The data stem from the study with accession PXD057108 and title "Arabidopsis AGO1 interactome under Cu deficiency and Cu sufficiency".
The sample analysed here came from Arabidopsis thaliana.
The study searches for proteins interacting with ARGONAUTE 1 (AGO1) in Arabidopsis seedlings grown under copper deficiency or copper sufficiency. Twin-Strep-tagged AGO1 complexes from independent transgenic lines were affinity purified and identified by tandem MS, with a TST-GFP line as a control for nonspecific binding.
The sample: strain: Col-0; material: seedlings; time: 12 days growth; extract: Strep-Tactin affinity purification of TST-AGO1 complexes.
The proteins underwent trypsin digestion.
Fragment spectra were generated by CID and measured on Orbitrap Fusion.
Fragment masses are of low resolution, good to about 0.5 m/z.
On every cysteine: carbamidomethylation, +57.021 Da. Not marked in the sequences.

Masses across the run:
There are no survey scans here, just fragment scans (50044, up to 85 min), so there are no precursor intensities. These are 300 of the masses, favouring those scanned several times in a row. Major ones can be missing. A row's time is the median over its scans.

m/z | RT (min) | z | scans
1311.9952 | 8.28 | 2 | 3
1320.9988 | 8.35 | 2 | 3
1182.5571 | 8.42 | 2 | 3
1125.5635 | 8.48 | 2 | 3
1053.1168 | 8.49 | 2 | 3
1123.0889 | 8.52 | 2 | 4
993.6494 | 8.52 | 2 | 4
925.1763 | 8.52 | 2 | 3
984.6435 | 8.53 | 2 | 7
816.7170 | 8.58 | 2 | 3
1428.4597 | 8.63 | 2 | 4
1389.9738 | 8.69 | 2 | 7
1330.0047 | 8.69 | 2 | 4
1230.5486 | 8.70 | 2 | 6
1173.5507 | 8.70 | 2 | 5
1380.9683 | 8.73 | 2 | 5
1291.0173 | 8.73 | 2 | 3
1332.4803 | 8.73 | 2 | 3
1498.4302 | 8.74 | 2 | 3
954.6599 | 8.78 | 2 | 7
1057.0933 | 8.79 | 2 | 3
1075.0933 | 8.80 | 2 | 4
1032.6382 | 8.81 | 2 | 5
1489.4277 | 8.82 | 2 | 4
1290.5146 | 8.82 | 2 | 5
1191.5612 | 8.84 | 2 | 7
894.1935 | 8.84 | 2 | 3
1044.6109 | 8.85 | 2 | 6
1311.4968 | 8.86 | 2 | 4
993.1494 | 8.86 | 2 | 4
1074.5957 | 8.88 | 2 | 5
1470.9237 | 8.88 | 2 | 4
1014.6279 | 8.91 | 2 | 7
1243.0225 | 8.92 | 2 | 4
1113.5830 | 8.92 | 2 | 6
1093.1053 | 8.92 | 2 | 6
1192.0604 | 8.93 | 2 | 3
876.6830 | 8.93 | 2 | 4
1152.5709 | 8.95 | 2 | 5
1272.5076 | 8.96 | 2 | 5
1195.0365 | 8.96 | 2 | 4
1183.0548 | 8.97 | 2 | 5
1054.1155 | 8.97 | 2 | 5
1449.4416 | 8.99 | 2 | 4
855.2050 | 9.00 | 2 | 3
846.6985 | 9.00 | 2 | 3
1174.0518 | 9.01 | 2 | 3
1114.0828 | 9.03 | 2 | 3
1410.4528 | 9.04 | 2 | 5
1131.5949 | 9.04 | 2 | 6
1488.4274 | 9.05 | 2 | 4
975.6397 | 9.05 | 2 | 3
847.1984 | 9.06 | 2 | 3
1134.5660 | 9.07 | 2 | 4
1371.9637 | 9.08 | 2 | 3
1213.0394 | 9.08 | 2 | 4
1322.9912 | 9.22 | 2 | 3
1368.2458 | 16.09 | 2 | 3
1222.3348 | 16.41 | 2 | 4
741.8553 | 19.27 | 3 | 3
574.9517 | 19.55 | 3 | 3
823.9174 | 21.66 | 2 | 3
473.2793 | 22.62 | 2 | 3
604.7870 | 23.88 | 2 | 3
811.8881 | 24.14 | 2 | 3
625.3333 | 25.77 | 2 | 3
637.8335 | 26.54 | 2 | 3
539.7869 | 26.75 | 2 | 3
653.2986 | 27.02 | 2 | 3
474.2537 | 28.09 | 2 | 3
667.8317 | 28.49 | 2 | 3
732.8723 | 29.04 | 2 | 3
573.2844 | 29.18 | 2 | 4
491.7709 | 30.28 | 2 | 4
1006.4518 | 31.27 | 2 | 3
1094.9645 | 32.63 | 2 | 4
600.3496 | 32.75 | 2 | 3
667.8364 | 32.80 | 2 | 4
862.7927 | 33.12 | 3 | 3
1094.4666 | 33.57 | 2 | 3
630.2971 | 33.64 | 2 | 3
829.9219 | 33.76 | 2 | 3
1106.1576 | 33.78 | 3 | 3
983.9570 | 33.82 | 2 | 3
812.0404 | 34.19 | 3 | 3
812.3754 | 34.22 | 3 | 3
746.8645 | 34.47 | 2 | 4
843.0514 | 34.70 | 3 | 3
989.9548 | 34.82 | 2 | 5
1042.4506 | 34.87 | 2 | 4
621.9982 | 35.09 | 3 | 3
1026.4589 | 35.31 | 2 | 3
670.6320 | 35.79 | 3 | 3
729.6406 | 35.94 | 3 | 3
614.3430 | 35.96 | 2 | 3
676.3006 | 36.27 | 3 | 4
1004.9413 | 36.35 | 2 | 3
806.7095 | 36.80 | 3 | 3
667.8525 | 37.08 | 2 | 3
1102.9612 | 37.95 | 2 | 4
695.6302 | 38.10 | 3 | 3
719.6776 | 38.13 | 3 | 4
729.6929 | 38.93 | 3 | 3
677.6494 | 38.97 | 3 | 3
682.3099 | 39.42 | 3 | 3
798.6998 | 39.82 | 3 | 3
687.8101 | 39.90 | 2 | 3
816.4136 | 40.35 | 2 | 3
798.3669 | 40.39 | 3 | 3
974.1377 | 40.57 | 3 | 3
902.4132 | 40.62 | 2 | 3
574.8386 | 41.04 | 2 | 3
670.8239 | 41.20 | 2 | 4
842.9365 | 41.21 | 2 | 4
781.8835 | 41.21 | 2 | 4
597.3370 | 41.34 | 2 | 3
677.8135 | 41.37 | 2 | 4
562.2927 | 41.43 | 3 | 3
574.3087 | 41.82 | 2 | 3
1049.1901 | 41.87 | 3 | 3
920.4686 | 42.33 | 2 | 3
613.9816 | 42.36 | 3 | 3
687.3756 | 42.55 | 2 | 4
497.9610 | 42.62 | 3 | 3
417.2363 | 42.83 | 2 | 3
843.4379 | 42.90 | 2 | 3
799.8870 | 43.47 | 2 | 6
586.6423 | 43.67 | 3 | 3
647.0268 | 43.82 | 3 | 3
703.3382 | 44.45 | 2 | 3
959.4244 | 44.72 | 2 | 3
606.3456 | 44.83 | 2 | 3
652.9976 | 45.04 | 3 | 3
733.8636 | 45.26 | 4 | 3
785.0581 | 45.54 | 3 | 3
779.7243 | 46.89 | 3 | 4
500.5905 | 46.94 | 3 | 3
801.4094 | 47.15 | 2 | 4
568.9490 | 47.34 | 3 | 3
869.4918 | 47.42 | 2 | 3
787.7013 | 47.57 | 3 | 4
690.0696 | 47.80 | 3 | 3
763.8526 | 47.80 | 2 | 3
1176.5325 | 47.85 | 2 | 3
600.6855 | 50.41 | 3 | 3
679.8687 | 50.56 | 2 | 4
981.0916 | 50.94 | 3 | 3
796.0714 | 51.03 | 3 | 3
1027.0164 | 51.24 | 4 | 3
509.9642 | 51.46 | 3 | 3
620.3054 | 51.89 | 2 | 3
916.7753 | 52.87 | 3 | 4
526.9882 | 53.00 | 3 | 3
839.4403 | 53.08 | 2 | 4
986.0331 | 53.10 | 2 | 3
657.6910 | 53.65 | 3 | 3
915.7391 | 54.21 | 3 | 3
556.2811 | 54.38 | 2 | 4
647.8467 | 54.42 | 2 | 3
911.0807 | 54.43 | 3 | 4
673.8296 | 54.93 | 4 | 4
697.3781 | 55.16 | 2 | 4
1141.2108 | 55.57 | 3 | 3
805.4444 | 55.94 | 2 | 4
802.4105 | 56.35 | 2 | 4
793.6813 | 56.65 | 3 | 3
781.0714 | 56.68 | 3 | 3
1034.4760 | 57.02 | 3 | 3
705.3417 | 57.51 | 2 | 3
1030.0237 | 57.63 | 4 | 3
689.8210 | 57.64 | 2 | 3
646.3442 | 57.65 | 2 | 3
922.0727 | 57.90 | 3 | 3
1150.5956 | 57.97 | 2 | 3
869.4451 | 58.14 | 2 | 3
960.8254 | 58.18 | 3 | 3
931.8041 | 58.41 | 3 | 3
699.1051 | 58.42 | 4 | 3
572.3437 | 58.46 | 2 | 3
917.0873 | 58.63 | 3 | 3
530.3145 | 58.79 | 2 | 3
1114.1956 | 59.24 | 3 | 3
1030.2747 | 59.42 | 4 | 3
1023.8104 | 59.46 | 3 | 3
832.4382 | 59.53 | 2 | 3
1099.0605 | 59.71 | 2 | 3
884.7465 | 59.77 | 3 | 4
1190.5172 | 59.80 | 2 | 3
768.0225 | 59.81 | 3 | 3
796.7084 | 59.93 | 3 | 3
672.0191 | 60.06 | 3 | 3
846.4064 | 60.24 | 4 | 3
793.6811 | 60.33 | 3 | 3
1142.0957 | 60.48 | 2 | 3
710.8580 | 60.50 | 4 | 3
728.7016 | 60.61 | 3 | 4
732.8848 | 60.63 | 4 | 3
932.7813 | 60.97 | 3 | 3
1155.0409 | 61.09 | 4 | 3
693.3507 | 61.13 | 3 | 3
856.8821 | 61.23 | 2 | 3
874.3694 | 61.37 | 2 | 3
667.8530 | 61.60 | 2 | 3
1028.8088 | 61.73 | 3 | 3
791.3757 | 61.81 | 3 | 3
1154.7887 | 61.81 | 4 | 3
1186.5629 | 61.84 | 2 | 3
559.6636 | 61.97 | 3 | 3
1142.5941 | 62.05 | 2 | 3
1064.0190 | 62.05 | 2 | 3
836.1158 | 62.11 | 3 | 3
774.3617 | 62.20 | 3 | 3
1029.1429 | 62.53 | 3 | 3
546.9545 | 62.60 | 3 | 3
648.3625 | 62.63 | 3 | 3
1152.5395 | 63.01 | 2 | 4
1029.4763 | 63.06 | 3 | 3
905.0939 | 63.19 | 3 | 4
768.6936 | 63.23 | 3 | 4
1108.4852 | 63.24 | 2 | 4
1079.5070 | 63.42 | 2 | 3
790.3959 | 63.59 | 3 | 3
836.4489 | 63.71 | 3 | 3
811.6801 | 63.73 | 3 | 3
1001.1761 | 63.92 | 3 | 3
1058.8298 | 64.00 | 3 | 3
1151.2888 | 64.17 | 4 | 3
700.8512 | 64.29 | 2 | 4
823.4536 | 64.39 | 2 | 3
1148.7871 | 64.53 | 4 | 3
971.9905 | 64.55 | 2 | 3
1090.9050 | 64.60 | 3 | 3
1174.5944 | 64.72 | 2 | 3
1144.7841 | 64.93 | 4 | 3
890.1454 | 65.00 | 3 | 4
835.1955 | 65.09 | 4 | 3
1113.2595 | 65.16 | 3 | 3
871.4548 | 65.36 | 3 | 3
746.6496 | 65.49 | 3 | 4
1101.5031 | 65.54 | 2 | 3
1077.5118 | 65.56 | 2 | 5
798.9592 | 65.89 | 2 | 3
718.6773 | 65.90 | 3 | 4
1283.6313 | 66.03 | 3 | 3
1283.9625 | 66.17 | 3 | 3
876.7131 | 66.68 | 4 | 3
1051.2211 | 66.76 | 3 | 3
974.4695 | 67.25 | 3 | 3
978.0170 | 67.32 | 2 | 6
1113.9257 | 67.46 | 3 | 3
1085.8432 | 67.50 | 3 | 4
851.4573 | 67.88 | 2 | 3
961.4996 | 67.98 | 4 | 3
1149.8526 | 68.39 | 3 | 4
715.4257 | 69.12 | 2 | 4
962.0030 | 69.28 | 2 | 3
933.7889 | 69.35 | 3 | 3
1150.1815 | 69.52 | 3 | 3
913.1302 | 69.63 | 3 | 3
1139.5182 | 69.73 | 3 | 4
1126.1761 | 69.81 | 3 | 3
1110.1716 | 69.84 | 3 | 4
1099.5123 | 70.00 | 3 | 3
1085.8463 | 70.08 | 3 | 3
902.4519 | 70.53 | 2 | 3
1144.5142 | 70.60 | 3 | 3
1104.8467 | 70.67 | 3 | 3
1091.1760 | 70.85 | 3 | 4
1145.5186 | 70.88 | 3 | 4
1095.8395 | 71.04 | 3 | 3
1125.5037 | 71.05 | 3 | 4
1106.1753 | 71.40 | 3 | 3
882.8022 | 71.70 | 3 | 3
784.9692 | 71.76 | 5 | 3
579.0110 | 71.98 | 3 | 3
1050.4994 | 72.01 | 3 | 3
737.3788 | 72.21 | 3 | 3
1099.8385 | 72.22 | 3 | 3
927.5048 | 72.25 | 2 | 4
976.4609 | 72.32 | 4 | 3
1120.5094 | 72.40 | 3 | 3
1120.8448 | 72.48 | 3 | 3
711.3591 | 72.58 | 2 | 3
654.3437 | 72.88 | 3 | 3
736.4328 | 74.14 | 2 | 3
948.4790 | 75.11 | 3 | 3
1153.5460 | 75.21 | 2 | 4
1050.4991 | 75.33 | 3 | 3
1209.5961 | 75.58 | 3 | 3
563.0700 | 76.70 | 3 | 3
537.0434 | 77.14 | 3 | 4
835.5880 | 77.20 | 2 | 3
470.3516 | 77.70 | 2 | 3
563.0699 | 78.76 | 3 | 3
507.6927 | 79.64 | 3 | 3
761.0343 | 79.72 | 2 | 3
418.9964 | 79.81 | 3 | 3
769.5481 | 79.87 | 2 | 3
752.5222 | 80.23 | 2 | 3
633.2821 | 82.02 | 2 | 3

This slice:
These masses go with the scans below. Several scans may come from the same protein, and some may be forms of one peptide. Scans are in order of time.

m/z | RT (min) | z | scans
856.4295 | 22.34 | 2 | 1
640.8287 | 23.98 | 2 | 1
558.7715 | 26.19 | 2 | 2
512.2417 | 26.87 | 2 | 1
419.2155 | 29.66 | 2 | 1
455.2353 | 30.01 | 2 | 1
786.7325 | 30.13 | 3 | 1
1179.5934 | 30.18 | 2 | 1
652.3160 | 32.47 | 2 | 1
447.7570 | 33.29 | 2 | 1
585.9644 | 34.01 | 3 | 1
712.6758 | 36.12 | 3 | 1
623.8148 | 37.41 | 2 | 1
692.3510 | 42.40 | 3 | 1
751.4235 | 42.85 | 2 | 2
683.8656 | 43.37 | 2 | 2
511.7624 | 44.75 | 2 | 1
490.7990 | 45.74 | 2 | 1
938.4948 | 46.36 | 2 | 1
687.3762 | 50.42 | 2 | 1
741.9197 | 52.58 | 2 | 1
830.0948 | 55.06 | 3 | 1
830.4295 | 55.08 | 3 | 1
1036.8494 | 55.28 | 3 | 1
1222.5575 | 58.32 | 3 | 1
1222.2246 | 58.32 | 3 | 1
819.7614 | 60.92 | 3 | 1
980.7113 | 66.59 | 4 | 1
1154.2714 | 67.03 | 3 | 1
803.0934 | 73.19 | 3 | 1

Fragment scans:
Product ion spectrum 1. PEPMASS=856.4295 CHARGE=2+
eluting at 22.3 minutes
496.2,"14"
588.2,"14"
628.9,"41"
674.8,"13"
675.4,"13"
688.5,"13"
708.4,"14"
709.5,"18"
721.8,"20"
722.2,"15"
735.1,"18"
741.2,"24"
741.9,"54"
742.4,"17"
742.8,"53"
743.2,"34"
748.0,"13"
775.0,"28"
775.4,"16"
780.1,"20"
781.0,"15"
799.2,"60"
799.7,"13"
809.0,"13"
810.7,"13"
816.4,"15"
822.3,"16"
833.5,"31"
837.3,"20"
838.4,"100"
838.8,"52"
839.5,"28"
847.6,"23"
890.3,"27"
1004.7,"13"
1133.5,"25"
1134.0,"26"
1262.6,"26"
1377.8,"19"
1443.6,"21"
Identified fragments: 674.8 [y12++]; 708.4 [b6]; 822.3 [b7]; 847.6 [p-H2O++]; 890.3 [y8]; 1004.7 [y9]; 1133.5 [y10]; 1262.6 [b11]; 1377.8 [b12]
First choice: YSISKENPSQKDTSK
Assignment confidence: 0.99
Lower-ranked matches: none
Source protein: Protein MEI2-like 1 (ML1, Q8W4I9)

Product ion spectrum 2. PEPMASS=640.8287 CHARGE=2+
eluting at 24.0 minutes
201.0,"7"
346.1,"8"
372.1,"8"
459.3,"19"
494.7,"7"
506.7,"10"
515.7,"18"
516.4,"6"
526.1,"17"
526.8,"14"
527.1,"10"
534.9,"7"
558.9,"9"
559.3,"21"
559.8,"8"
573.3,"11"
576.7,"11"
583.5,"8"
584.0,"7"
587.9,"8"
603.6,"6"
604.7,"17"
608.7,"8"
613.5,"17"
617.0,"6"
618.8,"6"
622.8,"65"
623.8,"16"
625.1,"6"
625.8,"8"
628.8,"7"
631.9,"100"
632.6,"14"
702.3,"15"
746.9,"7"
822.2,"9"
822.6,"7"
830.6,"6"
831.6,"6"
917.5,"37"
Against scan 1, this peptide measures about 431.20 Da lighter. Shared peaks include that scan's b7. Moved by the same mass: that scan's y8 to 459.3 (y4 here), y9 to 573.3 (y5 here), y10 to 702.3 (y6 here).
Identified fragments: 346.1 [b3-H2O]; 459.3 [y4]; 515.7 [y9++]; 559.3 [y10++]; 573.3 [y5]; 631.9 [p-H2O++]; 702.3 [y6]; 822.6 [b7]; 917.5 [y8]
First choice: YSISKENPSQK
Assignment confidence: 0.99
Lower-ranked matches: none
Source protein: Protein MEI2-like 1 (ML1, Q8W4I9)

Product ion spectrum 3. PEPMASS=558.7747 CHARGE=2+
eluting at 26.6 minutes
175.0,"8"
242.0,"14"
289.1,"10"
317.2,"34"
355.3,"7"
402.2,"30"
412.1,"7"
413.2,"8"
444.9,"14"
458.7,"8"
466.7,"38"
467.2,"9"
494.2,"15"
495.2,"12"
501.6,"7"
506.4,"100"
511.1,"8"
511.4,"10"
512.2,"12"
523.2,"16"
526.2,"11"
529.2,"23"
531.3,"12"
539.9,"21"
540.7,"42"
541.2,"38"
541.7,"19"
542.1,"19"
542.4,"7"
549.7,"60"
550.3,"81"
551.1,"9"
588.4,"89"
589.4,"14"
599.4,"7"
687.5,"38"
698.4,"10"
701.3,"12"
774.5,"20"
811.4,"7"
Identified fragments: 175.0 [y1]; 289.1 [y2]; 402.2 [y3]; 412.1 [b5-H2O]; 413.2 [b5-NH3]; 444.9 [y8++]; 512.2 [b6-NH3]; 529.2 [b6]; 531.3 [y4]; 549.7 [p-H2O++]; 588.4 [y5]; 589.4 [y5 M+1]; 687.5 [y6]; 698.4 [b8-NH3]; 774.5 [y7]; 811.4 [b9-NH3]
First choice: GGNNSVGELNR
Assignment confidence: 0.99
Lower-ranked matches: none
Source protein: Protein MEI2-like 1 (ML1, Q8W4I9)

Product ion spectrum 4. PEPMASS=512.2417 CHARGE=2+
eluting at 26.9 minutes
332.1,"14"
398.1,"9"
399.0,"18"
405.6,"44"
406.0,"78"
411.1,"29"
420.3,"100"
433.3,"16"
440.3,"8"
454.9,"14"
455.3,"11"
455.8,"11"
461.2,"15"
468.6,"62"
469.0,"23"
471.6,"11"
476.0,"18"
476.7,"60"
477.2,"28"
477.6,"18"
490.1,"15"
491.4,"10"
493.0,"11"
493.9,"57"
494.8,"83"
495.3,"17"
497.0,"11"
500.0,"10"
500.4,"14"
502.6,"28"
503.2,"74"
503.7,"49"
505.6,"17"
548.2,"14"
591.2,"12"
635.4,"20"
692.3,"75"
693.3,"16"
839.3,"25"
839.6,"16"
Identified fragments: 332.1 [b3]; 420.3 [y8++]; 433.3 [y4]; 469.0 [y9++]; 503.2 [p-H2O++]; 548.2 [y5]; 591.2 [b6]; 635.4 [y6]; 692.3 [y7]; 693.3 [y7 M+1]; 839.3 [y8]
First choice: SPFGSDASQK
Assignment confidence: 0.99
Lower-ranked matches: none
Source protein: Protein transport protein SEC16A homolog (MAG5, Q9FGK9)

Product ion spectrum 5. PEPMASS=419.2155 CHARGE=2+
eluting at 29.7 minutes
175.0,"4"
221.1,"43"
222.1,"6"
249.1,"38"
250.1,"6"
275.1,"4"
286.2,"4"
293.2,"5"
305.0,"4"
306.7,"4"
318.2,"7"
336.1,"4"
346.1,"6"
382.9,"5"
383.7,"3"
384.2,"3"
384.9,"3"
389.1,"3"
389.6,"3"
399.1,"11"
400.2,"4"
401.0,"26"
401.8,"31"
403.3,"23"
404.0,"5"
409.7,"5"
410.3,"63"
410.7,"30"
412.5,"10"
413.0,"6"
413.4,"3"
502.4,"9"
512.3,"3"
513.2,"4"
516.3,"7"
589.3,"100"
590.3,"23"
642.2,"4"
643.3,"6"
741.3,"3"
Identified fragments: 175.0 [y1]; 221.1 [a2]; 249.1 [b2]; 318.2 [b3-H2O]; 336.1 [b3]; 346.1 [y3]; 403.3 [y4]; 410.3 [p-H2O++]; 502.4 [y5]; 589.3 [y6]; 590.3 [y6 M+1]
First choice: TFSVGGNR
Assignment confidence: 0.99
Lower-ranked matches: none
Source protein: Protein MEI2-like 1 (ML1, Q8W4I9)

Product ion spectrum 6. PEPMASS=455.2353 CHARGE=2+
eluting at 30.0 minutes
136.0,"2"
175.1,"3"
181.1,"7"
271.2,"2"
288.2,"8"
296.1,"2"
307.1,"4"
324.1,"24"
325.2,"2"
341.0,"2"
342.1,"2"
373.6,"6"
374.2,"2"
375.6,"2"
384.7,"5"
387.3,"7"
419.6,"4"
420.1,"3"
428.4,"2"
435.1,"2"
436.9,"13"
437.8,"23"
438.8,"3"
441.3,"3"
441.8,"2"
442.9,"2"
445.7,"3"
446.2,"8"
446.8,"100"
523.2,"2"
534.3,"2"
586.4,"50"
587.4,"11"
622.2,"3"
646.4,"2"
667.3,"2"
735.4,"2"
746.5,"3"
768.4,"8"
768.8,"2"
Identified fragments: 175.1 [y1]; 271.2 [y2-NH3]; 288.2 [y2]; 296.1 [a2]; 324.1 [b2]; 387.3 [y3]; 435.1 [b3-NH3]; 441.3 [y4-NH3]; 446.2 [p-H2O++]; 523.2 [b4]; 586.4 [y5]; 587.4 [y5 M+1]; 622.2 [b5]; 735.4 [b6]; 746.5 [y6]
First choice: YCQAVIR
Assignment confidence: 0.99
Lower-ranked matches: none
Source protein: Protein transport protein SEC16A homolog (MAG5, Q9FGK9)

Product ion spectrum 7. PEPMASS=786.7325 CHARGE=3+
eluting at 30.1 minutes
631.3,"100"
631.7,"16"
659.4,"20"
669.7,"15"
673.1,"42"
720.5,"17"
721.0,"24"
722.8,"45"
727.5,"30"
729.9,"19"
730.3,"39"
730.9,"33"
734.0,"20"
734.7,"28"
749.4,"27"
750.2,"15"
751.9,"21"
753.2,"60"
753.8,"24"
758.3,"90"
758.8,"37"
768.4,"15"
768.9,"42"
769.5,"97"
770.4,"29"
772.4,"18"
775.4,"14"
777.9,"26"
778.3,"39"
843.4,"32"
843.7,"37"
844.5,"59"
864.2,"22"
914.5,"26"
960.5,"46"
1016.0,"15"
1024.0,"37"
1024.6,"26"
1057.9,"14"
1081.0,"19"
Identified fragments: 631.3 [y6]; 722.8 [b13++]; 730.3 [y14++]; 749.4 [b14-H2O++]; 753.2 [y21+++]; 758.3 [b14++]; 843.7 [y8]; 864.2 [b16++]; 914.5 [y9]; 1024.0 [y19++]; 1081.0 [y20++]
First choice: TPIQDQTDSSKDKAPDGVTQVK
Assignment confidence: 0.90
Lower-ranked matches: none
Source protein: Protein transport protein SEC16A homolog (MAG5, Q9FGK9)

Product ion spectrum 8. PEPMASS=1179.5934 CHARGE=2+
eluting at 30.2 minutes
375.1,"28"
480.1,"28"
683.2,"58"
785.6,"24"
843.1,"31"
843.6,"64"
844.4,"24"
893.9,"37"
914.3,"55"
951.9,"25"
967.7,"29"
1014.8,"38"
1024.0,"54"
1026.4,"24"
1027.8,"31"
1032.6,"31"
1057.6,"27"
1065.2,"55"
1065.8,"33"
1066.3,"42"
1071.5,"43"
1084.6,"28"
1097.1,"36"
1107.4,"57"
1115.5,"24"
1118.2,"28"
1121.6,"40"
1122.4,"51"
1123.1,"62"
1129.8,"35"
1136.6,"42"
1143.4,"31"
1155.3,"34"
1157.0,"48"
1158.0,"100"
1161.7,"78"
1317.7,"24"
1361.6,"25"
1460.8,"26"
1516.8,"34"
The same neutral mass as scan 7, in a different charge state and at about the same time. Recurring here: that scan's y8, y9 and y19++.
Identified fragments: 683.2 [b6]; 843.6 [y8]; 844.4 [y8 M+1]; 914.3 [y9]; 1024.0 [y19++]
First choice: TPIQDQTDSSKDKAPDGVTQVK
Assignment confidence: 0.60
Lower-ranked matches: none
Source protein: Protein transport protein SEC16A homolog (MAG5, Q9FGK9), if the peptide is right

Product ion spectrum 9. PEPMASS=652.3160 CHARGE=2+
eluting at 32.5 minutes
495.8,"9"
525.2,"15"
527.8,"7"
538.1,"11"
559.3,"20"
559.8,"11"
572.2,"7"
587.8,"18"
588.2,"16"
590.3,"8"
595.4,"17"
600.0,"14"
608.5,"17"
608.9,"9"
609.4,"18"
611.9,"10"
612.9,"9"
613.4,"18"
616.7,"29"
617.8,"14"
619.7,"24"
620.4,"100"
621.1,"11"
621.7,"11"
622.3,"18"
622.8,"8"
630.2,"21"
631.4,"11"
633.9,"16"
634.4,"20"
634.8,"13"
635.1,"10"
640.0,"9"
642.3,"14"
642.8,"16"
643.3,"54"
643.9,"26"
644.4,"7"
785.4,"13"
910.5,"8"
Identified fragments: 525.2 [y4]; 643.3 [p-H2O++]; 785.4 [y6]
First choice: ANEGFM[Oxidation]IHNVR
Assignment confidence: 0.90
Lower-ranked matches: none
Source protein: Protein MEI2-like 1 (ML1, Q8W4I9)

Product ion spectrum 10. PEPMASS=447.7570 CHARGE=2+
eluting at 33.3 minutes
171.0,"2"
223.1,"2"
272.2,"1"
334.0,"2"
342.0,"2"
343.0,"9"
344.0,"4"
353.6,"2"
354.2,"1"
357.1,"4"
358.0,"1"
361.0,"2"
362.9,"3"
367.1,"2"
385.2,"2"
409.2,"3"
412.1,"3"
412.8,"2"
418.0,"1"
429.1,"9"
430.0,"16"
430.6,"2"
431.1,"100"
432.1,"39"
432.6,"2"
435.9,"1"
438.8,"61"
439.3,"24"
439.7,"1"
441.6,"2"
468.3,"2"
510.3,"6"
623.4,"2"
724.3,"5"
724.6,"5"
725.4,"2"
Identified fragments: 171.0 [b2]; 362.9 [y6++]; 385.2 [b4]; 409.2 [y3]; 438.8 [p-H2O++]; 510.3 [y4]; 623.4 [y5]; 724.3 [y6]
First choice: VATLTYAR
Assignment confidence: 0.99
Lower-ranked matches: none
Source protein: Protein MEI2-like 1 (ML1, Q8W4I9)

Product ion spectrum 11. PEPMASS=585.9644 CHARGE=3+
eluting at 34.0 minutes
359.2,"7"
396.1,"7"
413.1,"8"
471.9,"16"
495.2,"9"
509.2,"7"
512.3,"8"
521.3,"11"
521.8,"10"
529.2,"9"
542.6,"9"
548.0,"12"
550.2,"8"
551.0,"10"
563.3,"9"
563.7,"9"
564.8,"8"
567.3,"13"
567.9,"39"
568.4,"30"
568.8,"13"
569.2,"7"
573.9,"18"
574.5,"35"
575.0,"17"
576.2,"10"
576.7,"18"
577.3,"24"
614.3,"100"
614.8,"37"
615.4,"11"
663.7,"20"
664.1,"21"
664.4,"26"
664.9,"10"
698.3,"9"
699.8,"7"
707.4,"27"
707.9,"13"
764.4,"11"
Identified fragments: 359.2 [y3]; 471.9 [b10++ or y13+++]; 521.3 [y9++]; 529.2 [b6]; 550.2 [b11++]; 614.3 [y11++]; 664.1 [y12++]; 699.8 [b14++]; 707.4 [y13++]; 764.4 [y14++]
First choice: GGNNSVGELNRGEIPSR
Assignment confidence: 0.99
Lower-ranked matches: none
Source protein: Protein MEI2-like 1 (ML1, Q8W4I9)

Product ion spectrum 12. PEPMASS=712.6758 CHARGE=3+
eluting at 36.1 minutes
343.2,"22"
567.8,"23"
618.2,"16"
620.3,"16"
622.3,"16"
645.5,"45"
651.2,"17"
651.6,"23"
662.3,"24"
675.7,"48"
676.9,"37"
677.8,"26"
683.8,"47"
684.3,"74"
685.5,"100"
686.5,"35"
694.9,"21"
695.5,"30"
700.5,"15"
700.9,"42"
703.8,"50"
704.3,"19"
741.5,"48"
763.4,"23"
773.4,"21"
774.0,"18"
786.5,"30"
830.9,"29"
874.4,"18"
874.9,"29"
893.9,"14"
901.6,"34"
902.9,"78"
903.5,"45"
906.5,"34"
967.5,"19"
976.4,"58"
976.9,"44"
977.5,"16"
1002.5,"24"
Identified fragments: 343.2 [y7++]; 567.8 [b11++]; 618.2 [b12++]; 651.6 [y19+++]; 662.3 [b7]; 675.7 [b13++]; 683.8 [y20+++]; 685.5 [y7]; 686.5 [y7 M+1]; 773.4 [y15++]; 786.5 [y8]; 874.4 [y17++]; 901.6 [y9]; 902.9 [y18++]; 967.5 [y19-H2O++]; 976.4 [y19++]; 1002.5 [y10]
First choice: SPFGSDASQKETDTPEAAVAK
Assignment confidence: 0.99
Lower-ranked matches: none
Source protein: Protein transport protein SEC16A homolog (MAG5, Q9FGK9)

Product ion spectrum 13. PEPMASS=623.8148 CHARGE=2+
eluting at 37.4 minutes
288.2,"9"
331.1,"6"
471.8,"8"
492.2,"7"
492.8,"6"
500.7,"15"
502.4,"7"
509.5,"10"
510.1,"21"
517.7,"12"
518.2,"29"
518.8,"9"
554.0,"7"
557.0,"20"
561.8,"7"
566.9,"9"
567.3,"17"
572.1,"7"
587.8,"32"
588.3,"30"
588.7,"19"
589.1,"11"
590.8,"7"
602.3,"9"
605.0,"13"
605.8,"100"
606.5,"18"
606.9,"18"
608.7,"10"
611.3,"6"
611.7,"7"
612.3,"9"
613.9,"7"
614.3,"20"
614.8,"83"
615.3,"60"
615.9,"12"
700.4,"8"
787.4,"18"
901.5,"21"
Identified fragments: 288.2 [y2]; 614.8 [p-H2O++]; 700.4 [y6]; 787.4 [y7]; 901.5 [y8]
First choice: MDVNSQNAVLR
Assignment confidence: 0.99
Lower-ranked matches: none
Source protein: Protein MEI2-like 1 (ML1, Q8W4I9)

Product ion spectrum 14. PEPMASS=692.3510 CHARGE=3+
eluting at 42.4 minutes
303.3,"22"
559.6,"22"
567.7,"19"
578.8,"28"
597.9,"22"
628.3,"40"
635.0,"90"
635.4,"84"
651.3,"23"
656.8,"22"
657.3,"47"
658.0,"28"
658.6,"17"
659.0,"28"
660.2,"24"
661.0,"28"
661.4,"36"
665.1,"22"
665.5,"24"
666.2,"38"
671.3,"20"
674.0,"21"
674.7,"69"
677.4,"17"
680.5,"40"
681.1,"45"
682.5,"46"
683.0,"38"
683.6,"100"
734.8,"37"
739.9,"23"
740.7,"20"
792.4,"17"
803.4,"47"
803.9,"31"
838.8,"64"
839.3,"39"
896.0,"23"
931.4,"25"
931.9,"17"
Identified fragments: 303.3 [y2]; 635.4 [y16+++]; 659.0 [y17+++]; 661.4 [y5 or y11++]; 734.8 [y12++]; 792.4 [y6]; 803.4 [y13++]; 838.8 [y14++]
First choice: TALIAHFQNSSLMNEDKR
Assignment confidence: 0.90
Lower-ranked matches: none
Source protein: Protein MEI2-like 1 (ML1, Q8W4I9)

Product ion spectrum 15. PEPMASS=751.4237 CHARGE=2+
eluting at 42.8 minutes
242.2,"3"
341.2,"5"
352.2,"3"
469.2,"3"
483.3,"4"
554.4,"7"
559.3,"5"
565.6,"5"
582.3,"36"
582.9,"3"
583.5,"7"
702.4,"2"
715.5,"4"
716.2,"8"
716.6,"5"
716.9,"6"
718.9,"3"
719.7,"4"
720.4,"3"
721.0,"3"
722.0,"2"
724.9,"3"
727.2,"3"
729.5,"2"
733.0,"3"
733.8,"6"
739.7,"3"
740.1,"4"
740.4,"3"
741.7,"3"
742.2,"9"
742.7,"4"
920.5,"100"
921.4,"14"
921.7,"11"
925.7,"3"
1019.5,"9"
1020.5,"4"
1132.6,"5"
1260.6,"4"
Identified fragments: 242.2 [b2]; 352.2 [b3-H2O]; 483.3 [b4]; 554.4 [a5]; 559.3 [y5]; 582.3 [b5]; 742.2 [p-H2O++]; 920.5 [y8]; 921.4 [y8 M+1]; 1019.5 [y9]; 1020.5 [y9 M+1]; 1132.6 [y10]; 1260.6 [y11]
First choice: KLQLVPTYPEGTR
Assignment confidence: 0.99
Lower-ranked matches: none
Source protein: Protein MEI2-like 1 (ML1, Q8W4I9)

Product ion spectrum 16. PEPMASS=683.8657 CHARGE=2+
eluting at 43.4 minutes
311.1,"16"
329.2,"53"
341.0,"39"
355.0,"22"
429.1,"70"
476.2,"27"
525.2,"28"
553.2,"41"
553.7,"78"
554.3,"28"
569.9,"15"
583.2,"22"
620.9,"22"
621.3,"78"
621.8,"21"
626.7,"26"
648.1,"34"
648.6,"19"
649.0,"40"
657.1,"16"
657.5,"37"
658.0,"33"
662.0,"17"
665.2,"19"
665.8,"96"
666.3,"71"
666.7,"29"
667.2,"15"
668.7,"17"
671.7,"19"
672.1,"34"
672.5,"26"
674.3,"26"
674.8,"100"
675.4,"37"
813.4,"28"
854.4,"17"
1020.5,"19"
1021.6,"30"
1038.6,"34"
Identified fragments: 311.1 [y3-H2O]; 329.2 [y3]; 476.2 [y4]; 554.3 [b5]; 674.8 [p-H2O++]; 813.4 [y7]; 1020.5 [b9-H2O]; 1021.6 [b9-NH3]; 1038.6 [b9]
First choice: SPQQLSHLFPGR
Assignment confidence: 0.90
Lower-ranked matches: none
Source protein: Protein MEI2-like 1 (ML1, Q8W4I9)

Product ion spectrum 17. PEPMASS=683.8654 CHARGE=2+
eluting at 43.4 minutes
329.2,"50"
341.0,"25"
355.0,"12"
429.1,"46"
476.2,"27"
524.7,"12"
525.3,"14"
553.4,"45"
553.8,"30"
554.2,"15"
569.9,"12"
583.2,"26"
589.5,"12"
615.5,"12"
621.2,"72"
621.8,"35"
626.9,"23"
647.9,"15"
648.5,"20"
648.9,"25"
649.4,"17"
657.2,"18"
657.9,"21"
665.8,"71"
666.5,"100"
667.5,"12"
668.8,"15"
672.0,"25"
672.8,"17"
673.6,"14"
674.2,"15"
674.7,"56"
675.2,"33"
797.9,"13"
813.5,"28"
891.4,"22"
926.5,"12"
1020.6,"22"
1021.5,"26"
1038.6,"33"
The same precursor as scan 16 and at about the same time. The peaks in common include that scan's b5, b9, y3, y4 and y7.
Identified fragments: 329.2 [y3]; 476.2 [y4]; 554.2 [b5]; 674.7 [p-H2O++]; 813.5 [y7]; 891.4 [b8]; 926.5 [y8]; 1020.6 [b9-H2O]; 1021.5 [b9-NH3]; 1038.6 [b9]
First choice: SPQQLSHLFPGR
Assignment confidence: 0.90
Lower-ranked matches: none
Source protein: Protein MEI2-like 1 (ML1, Q8W4I9)

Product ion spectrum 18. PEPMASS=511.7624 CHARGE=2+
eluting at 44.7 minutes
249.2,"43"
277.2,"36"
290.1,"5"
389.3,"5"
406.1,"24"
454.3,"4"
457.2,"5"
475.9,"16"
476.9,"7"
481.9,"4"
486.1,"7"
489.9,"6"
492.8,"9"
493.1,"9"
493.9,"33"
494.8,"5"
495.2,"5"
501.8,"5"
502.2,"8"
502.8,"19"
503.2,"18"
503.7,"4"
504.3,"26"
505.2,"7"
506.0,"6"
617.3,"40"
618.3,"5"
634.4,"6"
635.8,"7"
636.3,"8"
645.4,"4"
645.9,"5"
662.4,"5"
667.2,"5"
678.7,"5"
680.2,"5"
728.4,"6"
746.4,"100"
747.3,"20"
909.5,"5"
Identified fragments: 249.2 [a2]; 277.2 [b2]; 290.1 [y2]; 389.3 [y3]; 406.1 [b3]; 502.8 [p-H2O++]; 504.3 [y4]; 505.2 [y4 M+1]; 617.3 [y5]; 618.3 [y5 M+1]; 634.4 [b5]; 728.4 [y6-H2O]; 746.4 [y6]; 747.3 [y6 M+1]; 909.5 [y7]
First choice: LYELDVDR
Assignment confidence: 0.99
Lower-ranked matches: none
Source protein: Protein MEI2-like 1 (ML1, Q8W4I9) (or a close relative)

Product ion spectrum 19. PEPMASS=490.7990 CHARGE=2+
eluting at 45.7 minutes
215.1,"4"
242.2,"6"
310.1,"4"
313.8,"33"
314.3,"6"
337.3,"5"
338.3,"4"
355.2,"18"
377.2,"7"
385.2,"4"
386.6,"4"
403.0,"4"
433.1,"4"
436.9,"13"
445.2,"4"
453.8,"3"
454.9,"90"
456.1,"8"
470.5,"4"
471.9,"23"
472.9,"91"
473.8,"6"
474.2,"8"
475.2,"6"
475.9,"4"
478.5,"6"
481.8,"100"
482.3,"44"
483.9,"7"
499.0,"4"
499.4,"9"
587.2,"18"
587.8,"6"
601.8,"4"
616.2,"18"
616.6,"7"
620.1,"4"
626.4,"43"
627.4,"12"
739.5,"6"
Identified fragments: 242.2 [b2]; 313.8 [y6++]; 337.3 [b3-H2O]; 355.2 [b3]; 385.2 [y3]; 481.8 [p-H2O++]; 626.4 [y6]; 627.4 [y6 M+1]; 739.5 [y7]
First choice: QLIPGSPLR
Assignment confidence: 0.95
Lower-ranked matches: none
Source protein: Protein transport protein SEC16A homolog (MAG5, Q9FGK9)

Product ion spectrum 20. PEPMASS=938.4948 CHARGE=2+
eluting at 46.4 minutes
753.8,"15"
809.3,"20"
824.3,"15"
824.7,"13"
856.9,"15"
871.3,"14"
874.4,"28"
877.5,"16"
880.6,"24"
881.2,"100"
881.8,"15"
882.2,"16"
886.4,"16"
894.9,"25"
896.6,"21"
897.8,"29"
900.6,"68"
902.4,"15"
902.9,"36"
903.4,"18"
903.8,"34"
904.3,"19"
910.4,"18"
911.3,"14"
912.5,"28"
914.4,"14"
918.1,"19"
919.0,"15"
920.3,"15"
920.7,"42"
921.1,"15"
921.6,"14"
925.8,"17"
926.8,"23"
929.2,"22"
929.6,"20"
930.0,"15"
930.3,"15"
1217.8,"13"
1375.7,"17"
Identified fragments: 929.6 [p-H2O++]; 1217.8 [y11]; 1375.7 [y13]
First choice: LQQMSAASQPFRDVGLK
Assignment confidence: 0.90
Lower-ranked matches: none
Source protein: NOT2/NOT3/NOT5 C-terminal domain-containing protein (AN1_LOCUS836, A0A654EIE3)

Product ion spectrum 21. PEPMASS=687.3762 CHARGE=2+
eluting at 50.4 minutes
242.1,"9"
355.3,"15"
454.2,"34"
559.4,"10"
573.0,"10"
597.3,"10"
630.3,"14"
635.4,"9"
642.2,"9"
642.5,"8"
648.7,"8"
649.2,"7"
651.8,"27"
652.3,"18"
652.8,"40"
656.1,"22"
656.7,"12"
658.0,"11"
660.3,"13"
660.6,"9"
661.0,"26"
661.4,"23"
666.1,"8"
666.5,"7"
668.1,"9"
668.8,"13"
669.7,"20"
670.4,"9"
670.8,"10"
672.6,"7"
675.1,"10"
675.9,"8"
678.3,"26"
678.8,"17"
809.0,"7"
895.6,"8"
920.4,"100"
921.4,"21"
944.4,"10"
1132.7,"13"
Against scan 15, this peptide measures about 128.10 Da lighter. Recurring here: scan 15's y5, y8 and y10. Moved by the same mass: that scan's b4 to 355.3 (b3 here), b5 to 454.2 (b4 here).
Identified fragments: 242.1 [b2]; 355.3 [b3]; 454.2 [b4]; 559.4 [y5]; 635.4 [b6-NH3]; 652.3 [b6]; 678.3 [p-H2O++]; 895.6 [b8-NH3]; 920.4 [y8]; 921.4 [y8 M+1]; 1132.7 [y10]
First choice: LQLVPTYPEGTR
Assignment confidence: 0.90
Lower-ranked matches: none
Source protein: Protein MEI2-like 1 (ML1, Q8W4I9)

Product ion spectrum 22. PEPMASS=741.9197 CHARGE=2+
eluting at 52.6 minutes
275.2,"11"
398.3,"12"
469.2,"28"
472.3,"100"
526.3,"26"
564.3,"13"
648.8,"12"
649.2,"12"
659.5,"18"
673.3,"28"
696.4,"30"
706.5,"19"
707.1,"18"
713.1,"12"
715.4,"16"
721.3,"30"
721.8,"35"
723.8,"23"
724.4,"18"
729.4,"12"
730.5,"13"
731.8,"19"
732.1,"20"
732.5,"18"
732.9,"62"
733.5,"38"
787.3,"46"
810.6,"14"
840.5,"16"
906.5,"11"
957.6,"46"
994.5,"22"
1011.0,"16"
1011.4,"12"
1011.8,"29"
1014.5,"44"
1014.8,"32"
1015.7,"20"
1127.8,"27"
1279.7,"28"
Identified fragments: 275.2 [y3]; 469.2 [b6]; 526.3 [b7]; 564.3 [y12++]; 673.3 [y7]; 696.4 [b9]; 706.5 [y16++]; 732.9 [p-H2O++]; 787.3 [y8]; 810.6 [b10]; 957.6 [y10]; 1014.5 [y11]; 1127.8 [y12]; 1279.7 [b15]
First choice: AAAAALGGLNGLEVAGK
Assignment confidence: 0.99
Lower-ranked matches: none
Source protein: Protein MEI2-like 1 (ML1, Q8W4I9)

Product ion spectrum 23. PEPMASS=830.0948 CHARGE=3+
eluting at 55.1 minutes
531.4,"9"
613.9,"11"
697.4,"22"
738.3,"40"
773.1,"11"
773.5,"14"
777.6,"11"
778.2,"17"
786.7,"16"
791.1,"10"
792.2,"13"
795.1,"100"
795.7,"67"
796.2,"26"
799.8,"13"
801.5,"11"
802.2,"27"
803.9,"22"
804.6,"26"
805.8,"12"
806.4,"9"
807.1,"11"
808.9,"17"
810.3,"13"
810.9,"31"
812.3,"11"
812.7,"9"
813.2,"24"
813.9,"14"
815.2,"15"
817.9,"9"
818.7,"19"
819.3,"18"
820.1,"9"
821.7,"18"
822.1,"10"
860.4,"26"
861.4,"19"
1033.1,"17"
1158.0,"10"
Identified fragments: 531.4 [y4]; 613.9 [b12++]; 773.5 [y6]; 786.7 [b8]; 815.2 [b16++]; 860.4 [y7]; 1158.0 [b22++]
First choice: DTSKGALLVNNLDSSISNQELNR
Assignment confidence: 0.85
Lower-ranked matches: none
Source protein: Protein MEI2-like 1 (ML1, Q8W4I9)

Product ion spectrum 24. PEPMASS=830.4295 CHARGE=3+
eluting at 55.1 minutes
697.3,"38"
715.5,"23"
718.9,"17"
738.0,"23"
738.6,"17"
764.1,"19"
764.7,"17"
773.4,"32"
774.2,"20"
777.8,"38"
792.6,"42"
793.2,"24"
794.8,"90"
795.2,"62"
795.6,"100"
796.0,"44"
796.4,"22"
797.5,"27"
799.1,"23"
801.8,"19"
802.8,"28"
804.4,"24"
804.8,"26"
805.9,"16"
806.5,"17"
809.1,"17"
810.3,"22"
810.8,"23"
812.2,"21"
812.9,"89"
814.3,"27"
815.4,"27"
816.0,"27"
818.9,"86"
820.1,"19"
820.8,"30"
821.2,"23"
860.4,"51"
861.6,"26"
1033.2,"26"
Identified fragments: 773.4 [y6]; 860.4 [y7]; 861.6 [y7 M+1]
First choice: DTSKGALLVNNLDSSISNQELNR at M+1
Assignment confidence: 0.50
Lower-ranked matches: none
Source protein: Protein MEI2-like 1 (ML1, Q8W4I9), if the peptide is right

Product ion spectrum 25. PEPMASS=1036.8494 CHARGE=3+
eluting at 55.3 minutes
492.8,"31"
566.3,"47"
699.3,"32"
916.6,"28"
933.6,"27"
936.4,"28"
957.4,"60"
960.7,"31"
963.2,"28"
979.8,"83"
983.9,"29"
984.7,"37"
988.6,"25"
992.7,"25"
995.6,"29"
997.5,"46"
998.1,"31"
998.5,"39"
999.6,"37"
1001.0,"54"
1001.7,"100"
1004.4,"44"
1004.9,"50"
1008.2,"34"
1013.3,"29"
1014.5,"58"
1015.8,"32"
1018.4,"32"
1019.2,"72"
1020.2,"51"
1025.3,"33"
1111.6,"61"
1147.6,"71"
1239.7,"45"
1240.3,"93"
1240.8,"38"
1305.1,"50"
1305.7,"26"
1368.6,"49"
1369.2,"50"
Identified fragments: 983.9 [y27+++]; 984.7 [y8]; 988.6 [b20++ or y17-H2O++]; 997.5 [y17++]; 1239.7 [y23++]; 1368.6 [y25++]
First choice: GTNVQEGEAGGITQQIGATYFPAENIRER at M+2
Assignment confidence: 0.45
Lower-ranked matches: GTNVQEGEAGGITQQ[Deamidated]IGATYFPAENIRER at M+1 (prob. 0.05)
Either deamidation, or the instrument picked a heavier isotope.
Source protein: Eukaryotic translation initiation factor 5B (AT9943_LOCUS5686, A0A7G2E3E1), if the peptide is right

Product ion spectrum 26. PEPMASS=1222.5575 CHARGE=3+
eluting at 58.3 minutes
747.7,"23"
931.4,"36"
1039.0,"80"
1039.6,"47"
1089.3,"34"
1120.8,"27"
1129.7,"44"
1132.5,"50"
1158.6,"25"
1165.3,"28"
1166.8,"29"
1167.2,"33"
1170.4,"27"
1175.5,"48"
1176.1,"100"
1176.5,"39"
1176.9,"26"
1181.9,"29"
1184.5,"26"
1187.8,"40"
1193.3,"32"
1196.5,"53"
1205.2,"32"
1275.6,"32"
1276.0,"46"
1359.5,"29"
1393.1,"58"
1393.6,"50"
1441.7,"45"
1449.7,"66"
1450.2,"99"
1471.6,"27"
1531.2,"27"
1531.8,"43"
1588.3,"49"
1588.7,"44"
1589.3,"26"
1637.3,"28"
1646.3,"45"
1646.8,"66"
Identified fragments: 747.7 [y6]; 931.4 [y16++]; 1039.6 [y18++]; 1089.3 [y19++]; 1132.5 [y20++]; 1167.2 [b21++]; 1176.1 [y21++]; 1184.5 [b11-H2O]; 1276.0 [y23++]; 1393.1 [y25++]; 1450.2 [y26++]; 1471.6 [b14-H2O]; 1531.8 [y27++]; 1588.7 [b15 or y28++]; 1637.3 [y29-H2O++]; 1646.3 [y29++]
First choice: SSSIDNYNSFSISSVSENREETPN[Deamidated]GTDPFLKEN
Assignment confidence: 0.50
Lower-ranked matches: SSSIDNYNSFSISSVSENREETPNGTDPFLKEN at M+1 (prob. 0.10); SSSIDNYNSFSISSVSENREETPNGTDPFLKEN[Deamidated] (prob. 0.10); SSSIDNYNSFSISSVSEN[Deamidated]REETPNGTDPFLKEN (prob. 0.05)
Source protein: Protein MEI2-like 1 (ML1, Q8W4I9), if the peptide is right

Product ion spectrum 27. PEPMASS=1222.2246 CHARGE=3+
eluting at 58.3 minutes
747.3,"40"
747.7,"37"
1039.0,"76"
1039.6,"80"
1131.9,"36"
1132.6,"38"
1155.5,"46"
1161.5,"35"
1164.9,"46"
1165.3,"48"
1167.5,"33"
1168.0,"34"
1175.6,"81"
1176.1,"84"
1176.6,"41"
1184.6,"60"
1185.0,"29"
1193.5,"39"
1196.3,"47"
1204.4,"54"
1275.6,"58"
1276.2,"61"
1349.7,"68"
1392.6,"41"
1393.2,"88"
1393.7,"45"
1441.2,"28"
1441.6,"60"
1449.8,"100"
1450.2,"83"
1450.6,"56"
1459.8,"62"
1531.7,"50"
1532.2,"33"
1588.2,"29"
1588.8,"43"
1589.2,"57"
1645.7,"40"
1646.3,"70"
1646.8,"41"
Identified fragments: 747.3 [y6]; 1039.0 [y18++]; 1131.9 [y20++]; 1167.5 [b21++]; 1175.6 [y21++]; 1193.5 [y32+++]; 1275.6 [y23++]; 1392.6 [y25++]; 1449.8 [y26++]; 1459.8 [b27++]; 1588.2 [y28++]; 1645.7 [y29++]
First choice: SSSIDNYNSFSISSVSENREETPNGTDPFLKEN
Assignment confidence: 0.90
Lower-ranked matches: none
Source protein: Protein MEI2-like 1 (ML1, Q8W4I9)

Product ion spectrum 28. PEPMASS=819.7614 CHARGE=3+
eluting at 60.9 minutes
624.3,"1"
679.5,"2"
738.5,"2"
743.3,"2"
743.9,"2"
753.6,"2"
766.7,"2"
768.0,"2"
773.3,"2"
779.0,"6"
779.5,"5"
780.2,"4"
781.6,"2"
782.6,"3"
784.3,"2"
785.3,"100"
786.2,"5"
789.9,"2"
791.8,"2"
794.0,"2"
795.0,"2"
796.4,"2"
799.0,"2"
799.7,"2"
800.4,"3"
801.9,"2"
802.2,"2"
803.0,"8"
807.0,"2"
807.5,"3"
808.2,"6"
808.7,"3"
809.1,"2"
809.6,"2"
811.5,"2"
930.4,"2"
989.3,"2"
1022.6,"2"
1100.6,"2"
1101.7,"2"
Identified fragments: 807.5 [b7-H2O]
First choice: LKNIINEFQEQGLNTELYYK
Assignment confidence: 0.60
Lower-ranked matches: none
Source protein: Eukaryotic translation initiation factor 5B (AT9943_LOCUS5686, A0A7G2E3E1), if the peptide is right

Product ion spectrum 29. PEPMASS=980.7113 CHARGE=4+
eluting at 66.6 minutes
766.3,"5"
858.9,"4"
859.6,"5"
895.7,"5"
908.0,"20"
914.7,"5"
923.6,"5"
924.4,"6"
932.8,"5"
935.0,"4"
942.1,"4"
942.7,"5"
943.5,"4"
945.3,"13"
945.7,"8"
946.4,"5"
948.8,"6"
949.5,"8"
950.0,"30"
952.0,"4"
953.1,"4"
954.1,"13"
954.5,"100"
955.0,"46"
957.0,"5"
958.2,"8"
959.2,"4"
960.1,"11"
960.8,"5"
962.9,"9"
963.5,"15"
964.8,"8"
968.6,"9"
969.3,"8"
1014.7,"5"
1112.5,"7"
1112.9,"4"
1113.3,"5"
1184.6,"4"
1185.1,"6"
Identified fragments: 963.5 [y16-H2O++]
First choice: MSLNPEMFQQLSISQLQHQQMQHSNQCSTMKAK at M+1
Assignment confidence: 0.55
Lower-ranked matches: none
Source protein: bZIP transcription factor 30 (BZIP30, Q9SIG8), if the peptide is right

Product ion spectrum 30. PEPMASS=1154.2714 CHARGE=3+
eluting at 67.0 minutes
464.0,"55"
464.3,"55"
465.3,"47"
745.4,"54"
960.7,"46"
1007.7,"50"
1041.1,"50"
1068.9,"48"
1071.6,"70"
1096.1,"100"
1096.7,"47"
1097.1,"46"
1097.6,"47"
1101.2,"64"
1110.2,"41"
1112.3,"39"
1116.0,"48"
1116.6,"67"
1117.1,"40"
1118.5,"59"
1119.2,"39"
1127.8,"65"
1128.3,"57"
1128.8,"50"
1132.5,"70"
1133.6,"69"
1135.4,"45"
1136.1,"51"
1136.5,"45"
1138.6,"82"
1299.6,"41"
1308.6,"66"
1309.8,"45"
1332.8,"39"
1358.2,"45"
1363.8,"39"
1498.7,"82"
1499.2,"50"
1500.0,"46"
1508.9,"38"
Identified fragments: 464.3 [y4]; 745.4 [y7]; 1007.7 [y9 or b10]; 1041.1 [b19++]; 1116.6 [y30+++]; 1136.5 [y10]; 1358.2 [b24++]; 1498.7 [b27++]
First choice: LKQGLGISPIVQQNQEFSIQN[Deamidated]EDFPALPGYK at M+1
Assignment confidence: 0.25
Lower-ranked matches: LKQGLGISPIVQQN[Deamidated]QEFSIQNEDFPALPGYK at M+1 (prob. 0.10); LKQGLGISPIVQQNQEFSIQNEDFPALPGYK at M+2 (prob. 0.05); LKQGLGISPIVQQNQEFSIQ[Deamidated]NEDFPALPGYK at M+1 (prob. 0.05)
Either deamidation, or the instrument picked a heavier isotope.
Source protein: NOT2/NOT3/NOT5 C-terminal domain-containing protein (AN1_LOCUS836, A0A654EIE3), if the peptide is right

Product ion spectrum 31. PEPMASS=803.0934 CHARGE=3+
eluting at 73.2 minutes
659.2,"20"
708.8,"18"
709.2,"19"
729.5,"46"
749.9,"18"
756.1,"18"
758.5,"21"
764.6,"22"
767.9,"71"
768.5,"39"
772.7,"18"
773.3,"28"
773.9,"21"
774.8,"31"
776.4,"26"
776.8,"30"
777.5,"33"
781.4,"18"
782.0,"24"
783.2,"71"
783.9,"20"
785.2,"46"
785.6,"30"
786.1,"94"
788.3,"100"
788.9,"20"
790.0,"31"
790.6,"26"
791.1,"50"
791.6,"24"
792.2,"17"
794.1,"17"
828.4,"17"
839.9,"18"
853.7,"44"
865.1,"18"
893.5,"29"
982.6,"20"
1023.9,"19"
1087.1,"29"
Identified fragments: 729.5 [y7]; 764.6 [y14++]; 783.2 [b14++]; 839.9 [b15++]; 865.1 [y16++]; 1087.1 [y20++]
First choice: SM[Oxidation]QSTQSNPDRFGLLGLLSVIK
Assignment confidence: 0.60
Lower-ranked matches: none
Source protein: NOT2/NOT3/NOT5 C-terminal domain-containing protein (AN1_LOCUS836, A0A654EIE3), if the peptide is right

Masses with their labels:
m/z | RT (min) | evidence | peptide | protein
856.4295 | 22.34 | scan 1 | YSISKENPSQKDTSK | ML1
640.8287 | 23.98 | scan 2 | YSISKENPSQK | ML1
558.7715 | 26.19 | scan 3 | GGNNSVGELNR | ML1
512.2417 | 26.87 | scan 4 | SPFGSDASQK | MAG5
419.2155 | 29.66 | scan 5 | TFSVGGNR | ML1
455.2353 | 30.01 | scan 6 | YCQAVIR | MAG5
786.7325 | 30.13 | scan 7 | TPIQDQTDSSKDKAPDGVTQVK | MAG5
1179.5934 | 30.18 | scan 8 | TPIQDQTDSSKDKAPDGVTQVK (uncertain) | MAG5, if the peptide is right
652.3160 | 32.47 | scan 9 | ANEGFM[Oxidation]IHNVR | ML1
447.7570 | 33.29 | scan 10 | VATLTYAR | ML1
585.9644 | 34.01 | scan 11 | GGNNSVGELNRGEIPSR | ML1
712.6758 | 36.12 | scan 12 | SPFGSDASQKETDTPEAAVAK | MAG5
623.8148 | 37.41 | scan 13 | MDVNSQNAVLR | ML1
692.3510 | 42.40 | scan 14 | TALIAHFQNSSLMNEDKR | ML1
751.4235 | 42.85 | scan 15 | KLQLVPTYPEGTR | ML1
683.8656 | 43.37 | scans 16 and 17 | SPQQLSHLFPGR | ML1
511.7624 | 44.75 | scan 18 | LYELDVDR | ML1 (or a close relative)
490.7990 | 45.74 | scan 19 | QLIPGSPLR | MAG5
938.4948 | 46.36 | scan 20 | LQQMSAASQPFRDVGLK | NOT2/NOT3/NOT5 C-terminal domain-containing protein (A0A654EIE3)
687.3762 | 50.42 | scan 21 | LQLVPTYPEGTR | ML1
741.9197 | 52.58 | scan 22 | AAAAALGGLNGLEVAGK | ML1
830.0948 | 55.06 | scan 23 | DTSKGALLVNNLDSSISNQELNR | ML1
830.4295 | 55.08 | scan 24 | DTSKGALLVNNLDSSISNQELNR at M+1 (uncertain) | ML1, if the peptide is right
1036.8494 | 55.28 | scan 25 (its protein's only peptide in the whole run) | GTNVQEGEAGGITQQIGATYFPAENIRER at M+2 (only a guess) | Eukaryotic translation initiation factor 5B (A0A7G2E3E1), if the peptide is right (rests on one peptide)
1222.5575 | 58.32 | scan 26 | SSSIDNYNSFSISSVSENREETPN[Deamidated]GTDPFLKEN (uncertain) | ML1, if the peptide is right
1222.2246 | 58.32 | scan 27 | SSSIDNYNSFSISSVSENREETPNGTDPFLKEN | ML1
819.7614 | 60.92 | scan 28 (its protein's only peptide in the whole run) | LKNIINEFQEQGLNTELYYK (uncertain) | Eukaryotic translation initiation factor 5B (A0A7G2E3E1), if the peptide is right (rests on one peptide)
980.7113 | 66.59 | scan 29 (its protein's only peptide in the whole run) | MSLNPEMFQQLSISQLQHQQMQHSNQCSTMKAK at M+1 (uncertain) | BZIP30, if the peptide is right (rests on one peptide)
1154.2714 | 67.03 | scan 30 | LKQGLGISPIVQQNQEFSIQN[Deamidated]EDFPALPGYK at M+1 (only a guess) | NOT2/NOT3/NOT5 C-terminal domain-containing protein (A0A654EIE3), if the peptide is right
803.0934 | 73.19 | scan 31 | SM[Oxidation]QSTQSNPDRFGLLGLLSVIK (uncertain) | NOT2/NOT3/NOT5 C-terminal domain-containing protein (A0A654EIE3), if the peptide is right

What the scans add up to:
- Scans 1, 2, 3, 5, 9, 10, 11, 13, 14, 15, 16, 17, 18, 21, 22, 23 and 27: 16 peptides of Protein MEI2-like 1 (ML1, Q8W4I9). These scans cover residues 201-217, 287-320, 350-379, 519-529, 662-692, 728-735, 820-827, 832-849 and 883-915 of its 915 residues. 1 of the peptides could also come from a close relative. Scans 24 and 26 may belong here too.
- Scans 4, 6, 7, 12 and 19: 5 peptides of Protein transport protein SEC16A homolog (MAG5, Q9FGK9). These scans cover residues 649-669, 754-762, 909-915 and 1037-1058 of its 1350 residues. Scan 8 may belong here too.